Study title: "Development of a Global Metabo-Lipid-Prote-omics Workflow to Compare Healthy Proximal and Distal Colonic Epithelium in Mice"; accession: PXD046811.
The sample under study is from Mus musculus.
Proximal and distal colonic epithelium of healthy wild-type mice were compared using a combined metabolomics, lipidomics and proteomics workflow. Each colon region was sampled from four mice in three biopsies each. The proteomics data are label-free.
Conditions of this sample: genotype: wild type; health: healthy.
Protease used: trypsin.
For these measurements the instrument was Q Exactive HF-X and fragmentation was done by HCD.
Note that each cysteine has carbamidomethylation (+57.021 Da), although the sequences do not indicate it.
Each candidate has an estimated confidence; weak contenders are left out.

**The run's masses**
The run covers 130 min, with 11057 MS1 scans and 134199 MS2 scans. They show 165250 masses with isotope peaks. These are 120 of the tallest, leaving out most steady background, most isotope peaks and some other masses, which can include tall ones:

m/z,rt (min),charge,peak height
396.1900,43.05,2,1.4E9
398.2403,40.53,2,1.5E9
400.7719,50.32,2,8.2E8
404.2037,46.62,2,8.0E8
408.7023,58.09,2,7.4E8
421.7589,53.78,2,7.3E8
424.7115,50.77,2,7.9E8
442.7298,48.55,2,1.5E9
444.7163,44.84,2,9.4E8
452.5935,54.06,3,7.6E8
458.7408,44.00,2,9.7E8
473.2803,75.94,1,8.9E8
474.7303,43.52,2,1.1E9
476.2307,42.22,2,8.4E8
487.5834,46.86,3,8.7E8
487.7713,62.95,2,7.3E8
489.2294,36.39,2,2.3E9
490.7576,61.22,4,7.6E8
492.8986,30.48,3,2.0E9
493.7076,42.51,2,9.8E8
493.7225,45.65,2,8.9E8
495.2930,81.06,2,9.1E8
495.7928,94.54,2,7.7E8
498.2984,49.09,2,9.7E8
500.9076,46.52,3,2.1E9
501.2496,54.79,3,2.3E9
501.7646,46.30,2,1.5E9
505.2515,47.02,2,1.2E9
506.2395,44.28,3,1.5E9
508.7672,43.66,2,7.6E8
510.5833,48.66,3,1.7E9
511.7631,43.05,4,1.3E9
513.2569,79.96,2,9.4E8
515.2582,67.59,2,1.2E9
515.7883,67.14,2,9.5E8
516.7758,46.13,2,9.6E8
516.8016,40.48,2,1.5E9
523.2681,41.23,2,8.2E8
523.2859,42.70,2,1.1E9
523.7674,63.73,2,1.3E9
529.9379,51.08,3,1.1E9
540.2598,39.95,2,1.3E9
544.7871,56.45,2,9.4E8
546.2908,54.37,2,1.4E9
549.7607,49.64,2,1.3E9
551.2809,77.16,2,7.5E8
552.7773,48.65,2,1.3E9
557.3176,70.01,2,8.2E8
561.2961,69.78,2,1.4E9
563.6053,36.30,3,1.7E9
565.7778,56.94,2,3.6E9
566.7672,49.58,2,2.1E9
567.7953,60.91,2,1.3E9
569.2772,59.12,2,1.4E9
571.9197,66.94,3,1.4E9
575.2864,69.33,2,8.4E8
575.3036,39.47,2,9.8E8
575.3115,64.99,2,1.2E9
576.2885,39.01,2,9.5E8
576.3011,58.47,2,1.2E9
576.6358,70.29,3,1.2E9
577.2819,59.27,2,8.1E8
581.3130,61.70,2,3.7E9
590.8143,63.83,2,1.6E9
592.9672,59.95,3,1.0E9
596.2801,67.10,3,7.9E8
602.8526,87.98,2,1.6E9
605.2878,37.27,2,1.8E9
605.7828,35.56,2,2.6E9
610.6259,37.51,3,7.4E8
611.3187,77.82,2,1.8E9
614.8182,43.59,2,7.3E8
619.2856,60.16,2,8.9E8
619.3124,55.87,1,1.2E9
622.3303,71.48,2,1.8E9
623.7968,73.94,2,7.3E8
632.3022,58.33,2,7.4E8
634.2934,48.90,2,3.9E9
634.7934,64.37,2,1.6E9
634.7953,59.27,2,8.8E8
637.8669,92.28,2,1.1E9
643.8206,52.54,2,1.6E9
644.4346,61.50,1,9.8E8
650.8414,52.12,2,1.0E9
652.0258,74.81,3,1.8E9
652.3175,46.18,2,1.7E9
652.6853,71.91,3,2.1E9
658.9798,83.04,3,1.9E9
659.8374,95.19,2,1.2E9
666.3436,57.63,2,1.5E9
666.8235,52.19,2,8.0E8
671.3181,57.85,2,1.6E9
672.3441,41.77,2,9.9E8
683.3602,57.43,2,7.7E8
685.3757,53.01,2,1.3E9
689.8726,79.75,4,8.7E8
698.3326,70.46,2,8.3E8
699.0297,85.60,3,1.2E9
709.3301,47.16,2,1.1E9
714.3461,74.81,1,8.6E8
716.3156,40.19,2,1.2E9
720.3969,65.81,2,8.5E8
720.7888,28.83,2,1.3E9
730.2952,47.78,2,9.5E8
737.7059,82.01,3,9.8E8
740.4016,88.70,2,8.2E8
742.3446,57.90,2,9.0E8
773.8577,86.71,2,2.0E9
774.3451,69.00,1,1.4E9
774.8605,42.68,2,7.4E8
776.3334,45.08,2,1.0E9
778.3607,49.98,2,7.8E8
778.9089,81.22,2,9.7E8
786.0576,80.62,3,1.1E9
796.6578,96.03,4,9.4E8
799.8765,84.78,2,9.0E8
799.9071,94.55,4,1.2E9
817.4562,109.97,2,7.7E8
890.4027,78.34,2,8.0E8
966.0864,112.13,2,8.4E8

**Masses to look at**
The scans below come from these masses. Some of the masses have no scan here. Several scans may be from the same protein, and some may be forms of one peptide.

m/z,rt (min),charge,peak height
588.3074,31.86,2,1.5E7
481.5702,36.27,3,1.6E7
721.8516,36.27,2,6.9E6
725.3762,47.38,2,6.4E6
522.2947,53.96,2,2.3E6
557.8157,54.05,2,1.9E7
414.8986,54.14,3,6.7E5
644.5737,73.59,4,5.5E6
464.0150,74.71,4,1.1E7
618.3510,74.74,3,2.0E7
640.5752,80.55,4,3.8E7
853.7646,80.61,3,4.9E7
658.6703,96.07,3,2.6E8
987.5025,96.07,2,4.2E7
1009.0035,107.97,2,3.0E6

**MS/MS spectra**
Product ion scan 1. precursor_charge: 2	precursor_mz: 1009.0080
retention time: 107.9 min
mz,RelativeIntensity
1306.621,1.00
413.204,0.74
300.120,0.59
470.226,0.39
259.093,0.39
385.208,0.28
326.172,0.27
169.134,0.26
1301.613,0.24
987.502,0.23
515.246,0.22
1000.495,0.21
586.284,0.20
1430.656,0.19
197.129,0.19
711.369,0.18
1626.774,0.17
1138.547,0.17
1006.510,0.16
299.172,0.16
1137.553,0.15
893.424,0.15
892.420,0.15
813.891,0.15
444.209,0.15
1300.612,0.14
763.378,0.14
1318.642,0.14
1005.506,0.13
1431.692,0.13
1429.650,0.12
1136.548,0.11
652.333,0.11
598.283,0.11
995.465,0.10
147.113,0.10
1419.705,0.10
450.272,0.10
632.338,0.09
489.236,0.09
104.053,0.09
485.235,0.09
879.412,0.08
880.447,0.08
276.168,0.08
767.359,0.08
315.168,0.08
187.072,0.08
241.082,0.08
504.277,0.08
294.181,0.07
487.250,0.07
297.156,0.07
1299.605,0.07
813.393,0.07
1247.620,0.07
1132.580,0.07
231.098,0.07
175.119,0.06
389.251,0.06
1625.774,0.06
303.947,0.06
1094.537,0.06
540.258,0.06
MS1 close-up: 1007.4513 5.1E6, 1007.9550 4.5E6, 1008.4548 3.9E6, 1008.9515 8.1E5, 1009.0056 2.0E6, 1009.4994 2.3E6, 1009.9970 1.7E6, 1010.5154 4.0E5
Peak identities:
147.113  y1 +K
1132.580  y10
1318.642  y12 +AD
315.168  b3 +[Carbamyl]-ASL
444.209  b4 +E
515.246  b5 +A
586.284  b6 +A
879.412  b17^2+
1301.613  y12-NH3
297.156  b3-H2O
487.250  a5
1000.495  precursor-NH3^2+
104.053  immonium M
Proposed sequence: [Carbamyl]-ASLEAAIADAEQRGEMAIK [high, 85%] / other [very low, 15%]

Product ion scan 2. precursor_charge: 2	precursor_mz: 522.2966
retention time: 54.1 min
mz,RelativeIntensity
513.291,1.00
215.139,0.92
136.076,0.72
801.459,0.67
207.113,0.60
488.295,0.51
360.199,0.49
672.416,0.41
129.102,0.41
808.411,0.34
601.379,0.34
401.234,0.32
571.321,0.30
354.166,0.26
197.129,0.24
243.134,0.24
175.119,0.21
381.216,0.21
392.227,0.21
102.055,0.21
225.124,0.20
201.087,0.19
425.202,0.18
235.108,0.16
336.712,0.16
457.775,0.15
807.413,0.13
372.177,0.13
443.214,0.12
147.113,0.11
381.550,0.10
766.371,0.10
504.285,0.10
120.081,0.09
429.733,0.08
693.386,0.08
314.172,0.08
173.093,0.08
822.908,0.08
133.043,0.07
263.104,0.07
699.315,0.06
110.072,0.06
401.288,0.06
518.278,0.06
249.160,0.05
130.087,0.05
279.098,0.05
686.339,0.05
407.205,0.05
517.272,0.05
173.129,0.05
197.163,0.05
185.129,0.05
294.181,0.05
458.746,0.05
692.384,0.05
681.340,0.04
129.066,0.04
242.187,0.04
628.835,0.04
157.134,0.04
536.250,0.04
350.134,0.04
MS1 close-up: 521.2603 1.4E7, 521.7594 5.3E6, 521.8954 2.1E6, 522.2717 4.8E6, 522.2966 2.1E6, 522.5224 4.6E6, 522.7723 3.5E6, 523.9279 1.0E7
Peak identities:
175.119  y1 +R
360.199  y3 +GQ
488.295  y4 +K
601.379  y5 +L
672.416  y6 +A
336.712  y6^2+
801.459  y7 +E
401.234  y7^2+
457.775  y8^2+ +I
243.134  b2 +EI
372.177  b3 +E
443.214  b4 +A
392.227  y7-H2O^2+
225.124  b2-H2O
354.166  b3-H2O
425.202  b4-H2O
102.055  a1
215.139  a2
513.291  precursor-H2O^2+
157.134  AL-CO internal
173.093  EA-CO internal
185.129  AL internal
201.087  EA internal
242.187  LK internal
314.172  IEA internal
Proposed sequence: EIEALKGQR [very high, 99%]

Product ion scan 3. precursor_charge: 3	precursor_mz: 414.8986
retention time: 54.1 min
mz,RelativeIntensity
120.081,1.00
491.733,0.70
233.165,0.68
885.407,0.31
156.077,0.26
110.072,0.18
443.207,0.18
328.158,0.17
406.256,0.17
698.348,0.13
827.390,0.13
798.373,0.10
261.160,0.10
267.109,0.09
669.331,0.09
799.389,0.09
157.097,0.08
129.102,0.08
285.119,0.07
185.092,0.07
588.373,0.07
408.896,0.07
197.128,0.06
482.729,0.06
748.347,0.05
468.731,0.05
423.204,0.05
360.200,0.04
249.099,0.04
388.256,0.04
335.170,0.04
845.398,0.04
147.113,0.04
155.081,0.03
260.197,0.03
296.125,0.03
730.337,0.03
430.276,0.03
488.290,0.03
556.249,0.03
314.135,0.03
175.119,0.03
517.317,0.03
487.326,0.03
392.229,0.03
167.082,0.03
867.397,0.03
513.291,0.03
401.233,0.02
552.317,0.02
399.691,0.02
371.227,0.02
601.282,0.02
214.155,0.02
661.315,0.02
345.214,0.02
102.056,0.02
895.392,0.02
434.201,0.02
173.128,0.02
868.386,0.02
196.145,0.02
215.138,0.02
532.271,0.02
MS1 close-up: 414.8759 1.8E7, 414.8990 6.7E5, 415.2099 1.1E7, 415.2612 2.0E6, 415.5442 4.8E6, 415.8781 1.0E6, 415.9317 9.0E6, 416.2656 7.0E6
Peak identities:
175.119  y1 +R
360.200  y3 +GQ
488.290  y4 +K
401.233  y7^2+ +EAL
392.229  y7-H2O^2+
513.291  y9-H2O^2+
408.896  precursor-H2O^3+
102.056  immonium E
Proposed sequence: QAEIEALKGQR [very low, 30%] / other [moderate, 70%]

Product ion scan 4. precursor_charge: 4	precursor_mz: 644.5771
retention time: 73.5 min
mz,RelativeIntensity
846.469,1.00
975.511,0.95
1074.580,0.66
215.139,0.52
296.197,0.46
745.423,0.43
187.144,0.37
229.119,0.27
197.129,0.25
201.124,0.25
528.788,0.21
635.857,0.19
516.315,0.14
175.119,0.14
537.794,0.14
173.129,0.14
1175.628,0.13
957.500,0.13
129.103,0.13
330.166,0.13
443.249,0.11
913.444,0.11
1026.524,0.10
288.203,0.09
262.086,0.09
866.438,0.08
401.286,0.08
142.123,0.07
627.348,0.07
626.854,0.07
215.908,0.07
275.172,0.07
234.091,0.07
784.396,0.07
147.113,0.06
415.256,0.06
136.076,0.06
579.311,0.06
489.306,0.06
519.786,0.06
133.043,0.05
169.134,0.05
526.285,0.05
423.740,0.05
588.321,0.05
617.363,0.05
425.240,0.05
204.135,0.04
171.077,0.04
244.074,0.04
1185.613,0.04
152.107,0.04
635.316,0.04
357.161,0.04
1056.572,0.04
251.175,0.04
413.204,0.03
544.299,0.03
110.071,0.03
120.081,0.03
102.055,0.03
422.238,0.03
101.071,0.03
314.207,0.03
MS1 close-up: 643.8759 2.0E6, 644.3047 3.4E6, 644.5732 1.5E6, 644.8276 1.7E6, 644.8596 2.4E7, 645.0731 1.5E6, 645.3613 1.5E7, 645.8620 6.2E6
Peak identities:
147.113  y1 +K
204.135  y2 +G
275.172  y3 +A
489.306  y5 +TL
617.363  y6 +Q
129.103  y1-H2O
101.071  immonium Q
102.055  immonium E
136.076  immonium Y
Proposed sequence: SRAEAETM[Oxidation]YQIKYEELQTLAGK [low, 60%] / other [low, 40%]

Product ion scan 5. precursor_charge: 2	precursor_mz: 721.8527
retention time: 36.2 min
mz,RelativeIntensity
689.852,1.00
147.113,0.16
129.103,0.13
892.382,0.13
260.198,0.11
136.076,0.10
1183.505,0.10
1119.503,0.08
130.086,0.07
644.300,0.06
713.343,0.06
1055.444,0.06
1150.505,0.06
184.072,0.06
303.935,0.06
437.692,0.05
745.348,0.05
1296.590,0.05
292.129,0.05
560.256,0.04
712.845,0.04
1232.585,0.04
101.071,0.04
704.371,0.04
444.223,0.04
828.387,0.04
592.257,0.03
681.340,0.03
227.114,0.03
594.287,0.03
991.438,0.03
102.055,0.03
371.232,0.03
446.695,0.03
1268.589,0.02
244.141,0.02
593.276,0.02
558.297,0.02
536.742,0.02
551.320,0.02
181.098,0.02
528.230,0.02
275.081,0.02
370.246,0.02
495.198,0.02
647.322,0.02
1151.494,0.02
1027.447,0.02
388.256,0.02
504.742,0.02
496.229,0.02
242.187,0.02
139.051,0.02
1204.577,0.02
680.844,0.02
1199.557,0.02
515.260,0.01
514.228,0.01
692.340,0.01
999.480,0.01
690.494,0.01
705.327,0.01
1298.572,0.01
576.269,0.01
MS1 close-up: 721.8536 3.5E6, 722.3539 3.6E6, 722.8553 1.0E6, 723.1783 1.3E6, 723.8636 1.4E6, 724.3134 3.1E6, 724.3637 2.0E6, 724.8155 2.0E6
Peak identities:
147.113  y1 +K
260.198  y2 +I
388.256  y3 +Q
551.320  y4 +Y
999.480  y8
1199.557  y10 +AE
244.141  b2 +SR
444.223  b4 +AE
515.260  b5 +A
644.300  b6 +E
745.348  b7 +T
892.382  b8 +M[Oxidation]
446.695  b8^2+
1055.444  b9 +Y
528.230  b9^2+
1183.505  b10 +Q
592.257  b10^2+
1296.590  b11 +I
129.103  y1-H2O
130.086  y1-NH3
242.187  y2-H2O
370.246  y3-H2O
371.232  y3-NH3
227.114  b2-NH3
828.387  b8-CH4SO
437.692  b8-H2O^2+
1119.503  b10-CH4SO
1232.585  b11-CH4SO
1027.447  a9
1268.589  a11
689.852  precursor-CH4SO^2+
712.845  precursor-H2O^2+
713.343  precursor-NH3^2+
101.071  immonium Q
102.055  immonium E
136.076  immonium Y
Proposed sequence: SRAEAETM[Oxidation]YQIK [very high, 99%]

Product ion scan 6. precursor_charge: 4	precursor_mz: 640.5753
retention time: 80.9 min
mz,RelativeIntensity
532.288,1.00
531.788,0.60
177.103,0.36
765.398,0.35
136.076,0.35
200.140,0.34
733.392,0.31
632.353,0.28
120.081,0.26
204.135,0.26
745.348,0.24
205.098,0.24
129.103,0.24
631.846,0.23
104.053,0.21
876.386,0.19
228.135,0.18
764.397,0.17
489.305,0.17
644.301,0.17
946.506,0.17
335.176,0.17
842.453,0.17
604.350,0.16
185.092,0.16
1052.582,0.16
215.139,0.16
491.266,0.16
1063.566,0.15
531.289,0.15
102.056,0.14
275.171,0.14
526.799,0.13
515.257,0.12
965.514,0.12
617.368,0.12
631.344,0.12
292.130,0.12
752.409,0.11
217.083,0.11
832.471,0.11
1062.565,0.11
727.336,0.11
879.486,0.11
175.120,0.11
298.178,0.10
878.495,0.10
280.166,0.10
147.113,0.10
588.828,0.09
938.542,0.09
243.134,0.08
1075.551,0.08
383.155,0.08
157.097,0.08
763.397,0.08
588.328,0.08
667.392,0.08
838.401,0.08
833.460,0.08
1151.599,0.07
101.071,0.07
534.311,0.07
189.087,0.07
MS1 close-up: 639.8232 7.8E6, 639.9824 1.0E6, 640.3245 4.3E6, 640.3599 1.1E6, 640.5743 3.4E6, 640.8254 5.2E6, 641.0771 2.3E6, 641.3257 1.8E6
Compared with scan 5, this peptide measures about 1116.58 Da heavier. Shared peaks include that scan's b5, b6, b7 and y1.
Peak identities:
147.113  y1 +K
204.135  y2 +G
275.171  y3 +A
489.305  y5 +TL
617.368  y6 +Q
1151.599  y10
842.453  y14^2+
515.257  b5
644.301  b6 +E
745.348  b7 +T
876.386  b8 +M
129.103  y1-H2O
631.344  y11-H2O^2+
752.409  y13-NH3^2+
727.336  b7-H2O
101.071  immonium Q
102.056  immonium E
104.053  immonium M
136.076  immonium Y
Proposed sequence: SRAEAETMYQIKYEELQTLAGK [high, 90%]

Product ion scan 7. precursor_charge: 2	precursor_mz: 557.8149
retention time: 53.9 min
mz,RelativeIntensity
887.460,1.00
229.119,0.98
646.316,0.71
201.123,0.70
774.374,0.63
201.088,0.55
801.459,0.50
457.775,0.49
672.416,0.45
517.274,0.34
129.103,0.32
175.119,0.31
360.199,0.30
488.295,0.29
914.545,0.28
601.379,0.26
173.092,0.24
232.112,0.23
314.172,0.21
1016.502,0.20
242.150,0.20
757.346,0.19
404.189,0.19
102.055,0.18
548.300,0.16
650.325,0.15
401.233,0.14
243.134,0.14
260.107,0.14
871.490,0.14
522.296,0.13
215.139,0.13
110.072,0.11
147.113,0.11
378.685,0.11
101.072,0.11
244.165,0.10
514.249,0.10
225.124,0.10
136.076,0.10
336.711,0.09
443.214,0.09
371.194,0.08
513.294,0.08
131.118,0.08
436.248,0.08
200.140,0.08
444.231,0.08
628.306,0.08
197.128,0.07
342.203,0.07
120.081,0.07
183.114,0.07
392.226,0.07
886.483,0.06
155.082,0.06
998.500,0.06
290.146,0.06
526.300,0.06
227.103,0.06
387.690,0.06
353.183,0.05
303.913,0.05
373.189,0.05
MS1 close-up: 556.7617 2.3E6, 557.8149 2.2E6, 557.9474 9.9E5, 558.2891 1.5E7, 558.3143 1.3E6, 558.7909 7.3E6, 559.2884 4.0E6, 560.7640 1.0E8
Compared with scan 2, this peptide measures about 71.04 Da heavier. Shared peaks include scan 2's y3, y4, y5, y6, y6^2+, y7, y7^2+ and y8^2+. Moved by the same mass: that scan's b2 to 314.172 (b3 here), b3 to 443.214 (b4 here), b4 to 514.249 (b5 here).
Peak identities:
175.119  y1 +R
360.199  y3 +GQ
488.295  y4 +K
601.379  y5 +L
672.416  y6 +A
336.711  y6^2+
801.459  y7 +E
401.233  y7^2+
914.545  y8 +I
457.775  y8^2+
522.296  y9^2+ +E
201.088  b2 +AE
314.172  b3 +I
443.214  b4 +E
514.249  b5 +A
392.226  y7-H2O^2+
513.294  y9-H2O^2+
173.092  a2
101.072  immonium Q
102.055  immonium E
Proposed sequence: AEIEALKGQR [very high, 99%]

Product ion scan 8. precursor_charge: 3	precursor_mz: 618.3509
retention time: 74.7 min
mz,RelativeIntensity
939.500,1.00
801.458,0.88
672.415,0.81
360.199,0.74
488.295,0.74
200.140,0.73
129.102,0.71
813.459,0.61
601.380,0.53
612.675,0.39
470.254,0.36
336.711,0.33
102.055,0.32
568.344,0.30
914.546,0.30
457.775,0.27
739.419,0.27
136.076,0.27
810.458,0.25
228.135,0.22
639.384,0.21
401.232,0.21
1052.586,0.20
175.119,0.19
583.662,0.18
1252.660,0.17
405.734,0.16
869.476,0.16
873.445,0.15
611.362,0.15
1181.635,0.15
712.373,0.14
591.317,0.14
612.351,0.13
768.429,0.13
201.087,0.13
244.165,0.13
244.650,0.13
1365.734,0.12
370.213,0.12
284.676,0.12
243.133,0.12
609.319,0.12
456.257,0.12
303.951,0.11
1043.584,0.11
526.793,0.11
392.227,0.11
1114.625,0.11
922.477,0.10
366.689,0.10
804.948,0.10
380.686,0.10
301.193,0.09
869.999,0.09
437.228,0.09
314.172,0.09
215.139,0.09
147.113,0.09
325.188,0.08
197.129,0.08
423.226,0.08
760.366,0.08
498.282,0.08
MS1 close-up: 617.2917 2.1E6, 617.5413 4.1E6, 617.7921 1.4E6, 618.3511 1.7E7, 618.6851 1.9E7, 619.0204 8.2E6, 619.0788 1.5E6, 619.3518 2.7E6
Compared with scan 7, the neutral mass is about 738.42 Da heavier. The peaks in common include scan 7's y4, y5, y6, y6^2+, y7, y7^2+, y8 and y8^2+. Shifted by that mass: that scan's b2 to 939.500 (b8 here), b3 to 1052.586 (b9 here), b4 to 1181.635 (b10 here), b5 to 1252.660 (b11 here).
Peak identities:
175.119  y1 +R
360.199  y3 +GQ
488.295  y4 +K
244.650  y4^2+
601.380  y5 +L
301.193  y5^2+
672.415  y6 +A
336.711  y6^2+
801.458  y7 +E
401.232  y7^2+
914.546  y8 +I
457.775  y8^2+
1043.584  y9 +E
1114.625  y10 +A
813.459  y14^2+
869.999  y15^2+ +I
228.135  b2 +NI
498.282  b4 +NR
611.362  b5 +L
739.419  b6 +Q
370.213  b6^2+
810.458  b7 +A
405.734  b7^2+
939.500  b8 +E
470.254  b8^2+
1052.586  b9 +I
526.793  b9^2+
1181.635  b10 +E
591.317  b10^2+
1252.660  b11 +A
1365.734  b12 +L
392.227  y7-H2O^2+
804.948  y14-NH3^2+
922.477  b8-NH3
200.140  a2
612.351  precursor-H2O^3+
612.675  precursor-NH3^3+
201.087  AE internal
215.139  EI-CO internal
243.133  EI internal
314.172  AEI internal
102.055  immonium E
Proposed sequence: NINRLQAEIEALKGQR [very high, 99%]

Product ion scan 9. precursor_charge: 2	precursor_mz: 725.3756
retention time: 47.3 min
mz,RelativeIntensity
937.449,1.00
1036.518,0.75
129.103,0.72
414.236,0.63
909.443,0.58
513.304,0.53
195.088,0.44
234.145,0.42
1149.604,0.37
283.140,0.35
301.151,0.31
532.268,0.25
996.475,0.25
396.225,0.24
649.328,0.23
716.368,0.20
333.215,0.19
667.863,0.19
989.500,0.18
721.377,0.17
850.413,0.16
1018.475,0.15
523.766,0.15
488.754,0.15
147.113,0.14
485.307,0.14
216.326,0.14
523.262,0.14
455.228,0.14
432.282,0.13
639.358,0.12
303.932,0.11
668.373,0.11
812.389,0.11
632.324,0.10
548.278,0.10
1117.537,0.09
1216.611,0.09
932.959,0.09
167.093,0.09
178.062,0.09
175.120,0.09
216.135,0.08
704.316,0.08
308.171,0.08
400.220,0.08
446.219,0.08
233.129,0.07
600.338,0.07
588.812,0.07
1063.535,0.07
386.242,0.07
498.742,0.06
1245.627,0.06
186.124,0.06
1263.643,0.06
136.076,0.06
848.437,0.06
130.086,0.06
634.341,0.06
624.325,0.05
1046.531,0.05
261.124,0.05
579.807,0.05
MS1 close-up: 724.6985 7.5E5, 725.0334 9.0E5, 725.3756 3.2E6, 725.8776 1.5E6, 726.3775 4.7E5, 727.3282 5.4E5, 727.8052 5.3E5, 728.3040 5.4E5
Peak identities:
147.113  y1 +K
234.145  y2 +S
333.215  y3 +V
432.282  y4 +V
634.341  y6 +SD
721.377  y7 +S
850.413  y8 +E
937.449  y9 +S
1036.518  y10 +V
1149.604  y11 +L
639.358  y12^2+ +K
667.863  y13^2+ +G
301.151  b3 +DGK
414.236  b4 +L
513.304  b5 +V
600.338  b6 +S
1018.475  b10
1117.537  b11 +V
1216.611  b12 +V
129.103  y1-H2O
130.086  y1-NH3
216.135  y2-H2O
283.140  b3-H2O
396.225  b4-H2O
386.242  a4
485.307  a5
716.368  precursor-H2O^2+
186.124  GK internal
Proposed sequence: DGKLVSESSDVVSK [very high, 99%]

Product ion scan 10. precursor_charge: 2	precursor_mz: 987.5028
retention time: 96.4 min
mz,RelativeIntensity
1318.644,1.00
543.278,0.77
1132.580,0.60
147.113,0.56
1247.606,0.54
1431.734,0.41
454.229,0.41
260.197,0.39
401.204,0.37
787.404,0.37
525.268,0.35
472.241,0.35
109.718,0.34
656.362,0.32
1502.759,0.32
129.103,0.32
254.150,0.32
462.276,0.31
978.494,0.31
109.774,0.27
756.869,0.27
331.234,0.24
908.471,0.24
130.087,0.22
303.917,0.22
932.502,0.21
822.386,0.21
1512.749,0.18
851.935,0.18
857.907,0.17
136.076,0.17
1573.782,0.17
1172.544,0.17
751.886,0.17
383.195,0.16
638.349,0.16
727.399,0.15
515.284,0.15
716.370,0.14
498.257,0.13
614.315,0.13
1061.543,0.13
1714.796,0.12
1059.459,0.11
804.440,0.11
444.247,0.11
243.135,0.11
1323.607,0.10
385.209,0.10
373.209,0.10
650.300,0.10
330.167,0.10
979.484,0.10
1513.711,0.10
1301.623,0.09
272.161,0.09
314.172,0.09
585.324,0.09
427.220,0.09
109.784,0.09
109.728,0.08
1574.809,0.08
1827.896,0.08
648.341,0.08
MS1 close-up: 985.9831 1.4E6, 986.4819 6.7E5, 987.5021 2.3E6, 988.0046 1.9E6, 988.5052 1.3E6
Compared with scan 1, the neutral mass is about 43.01 Da lighter. Shared peaks include scan 1's y1, y10 and y12. Shifted by that mass, divided by the ion's charge: that scan's b3 to 272.161, b4 to 401.204, b5 to 472.241, b6 to 543.278, b17^2+ to 857.907.
Peak identities:
147.113  y1 +K
260.197  y2 +I
331.234  y3 +A
462.276  y4 +M
648.341  y6 +GE
804.440  y7 +R
932.502  y8 +Q
1061.543  y9 +E
1132.580  y10 +A
1247.606  y11 +D
1318.644  y12 +A
1431.734  y13 +I
716.370  y13^2+
1502.759  y14 +A
751.886  y14^2+
787.404  y15^2+ +A
908.471  y17^2+ +LE
272.161  b3 +ASL
401.204  b4 +E
472.241  b5 +A
543.278  b6 +A
656.362  b7 +I
727.399  b8 +A
756.869  b15^2+
822.386  b16^2+ +M
1714.796  b17 +A
857.907  b17^2+
1827.896  b18 +I
129.103  y1-H2O
130.087  y1-NH3
1301.623  y12-NH3
254.150  b3-H2O
383.195  b4-H2O
454.229  b5-H2O
525.268  b6-H2O
638.349  b7-H2O
373.209  a4
444.247  a5
515.284  a6
978.494  precursor-H2O^2+
243.135  LE internal
314.172  LEA internal
330.167  SLE internal
385.209  LEAA internal
Proposed sequence: ASLEAAIADAEQRGEMAIK [very high, 99%]

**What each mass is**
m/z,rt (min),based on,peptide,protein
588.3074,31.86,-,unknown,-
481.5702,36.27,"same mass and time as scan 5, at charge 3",SRAEAETM[Oxidation]YQIK,Krt8 (or a close relative)
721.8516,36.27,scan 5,SRAEAETM[Oxidation]YQIK,Krt8 (or a close relative)
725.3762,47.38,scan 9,DGKLVSESSDVVSK,Krt8 (or a close relative)
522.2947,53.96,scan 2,EIEALKGQR,Krt8 (or a close relative)
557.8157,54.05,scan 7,AEIEALKGQR,Krt8 (or a close relative)
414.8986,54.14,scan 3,QAEIEALKGQR (only a guess),"Krt8 (or a close relative), if the peptide is right"
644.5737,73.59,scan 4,SRAEAETM[Oxidation]YQIKYEELQTLAGK (uncertain),"Krt8 (or a close relative), if the peptide is right"
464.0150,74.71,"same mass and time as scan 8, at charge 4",NINRLQAEIEALKGQR,Krt8 (or a close relative)
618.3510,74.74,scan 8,NINRLQAEIEALKGQR,Krt8 (or a close relative)
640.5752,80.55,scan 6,SRAEAETMYQIKYEELQTLAGK,Krt8 (or a close relative)
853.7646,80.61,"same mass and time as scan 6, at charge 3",SRAEAETMYQIKYEELQTLAGK,Krt8 (or a close relative)
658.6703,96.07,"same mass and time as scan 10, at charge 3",ASLEAAIADAEQRGEMAIK,Krt8 (or a close relative)
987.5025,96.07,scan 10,ASLEAAIADAEQRGEMAIK,Krt8 (or a close relative)
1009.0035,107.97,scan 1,[Carbamyl]-ASLEAAIADAEQRGEMAIK,Krt8 (or a close relative)

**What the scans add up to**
- Scans 1, 2, 5, 6, 7, 8, 9 and 10: 7 peptides of Keratin, type II cytoskeletal 8 (Krt8, P11679). These scans cover residues 280-301, 319-353 and 477-490 of its 490 residues. Scans 3 and 4 may belong here too.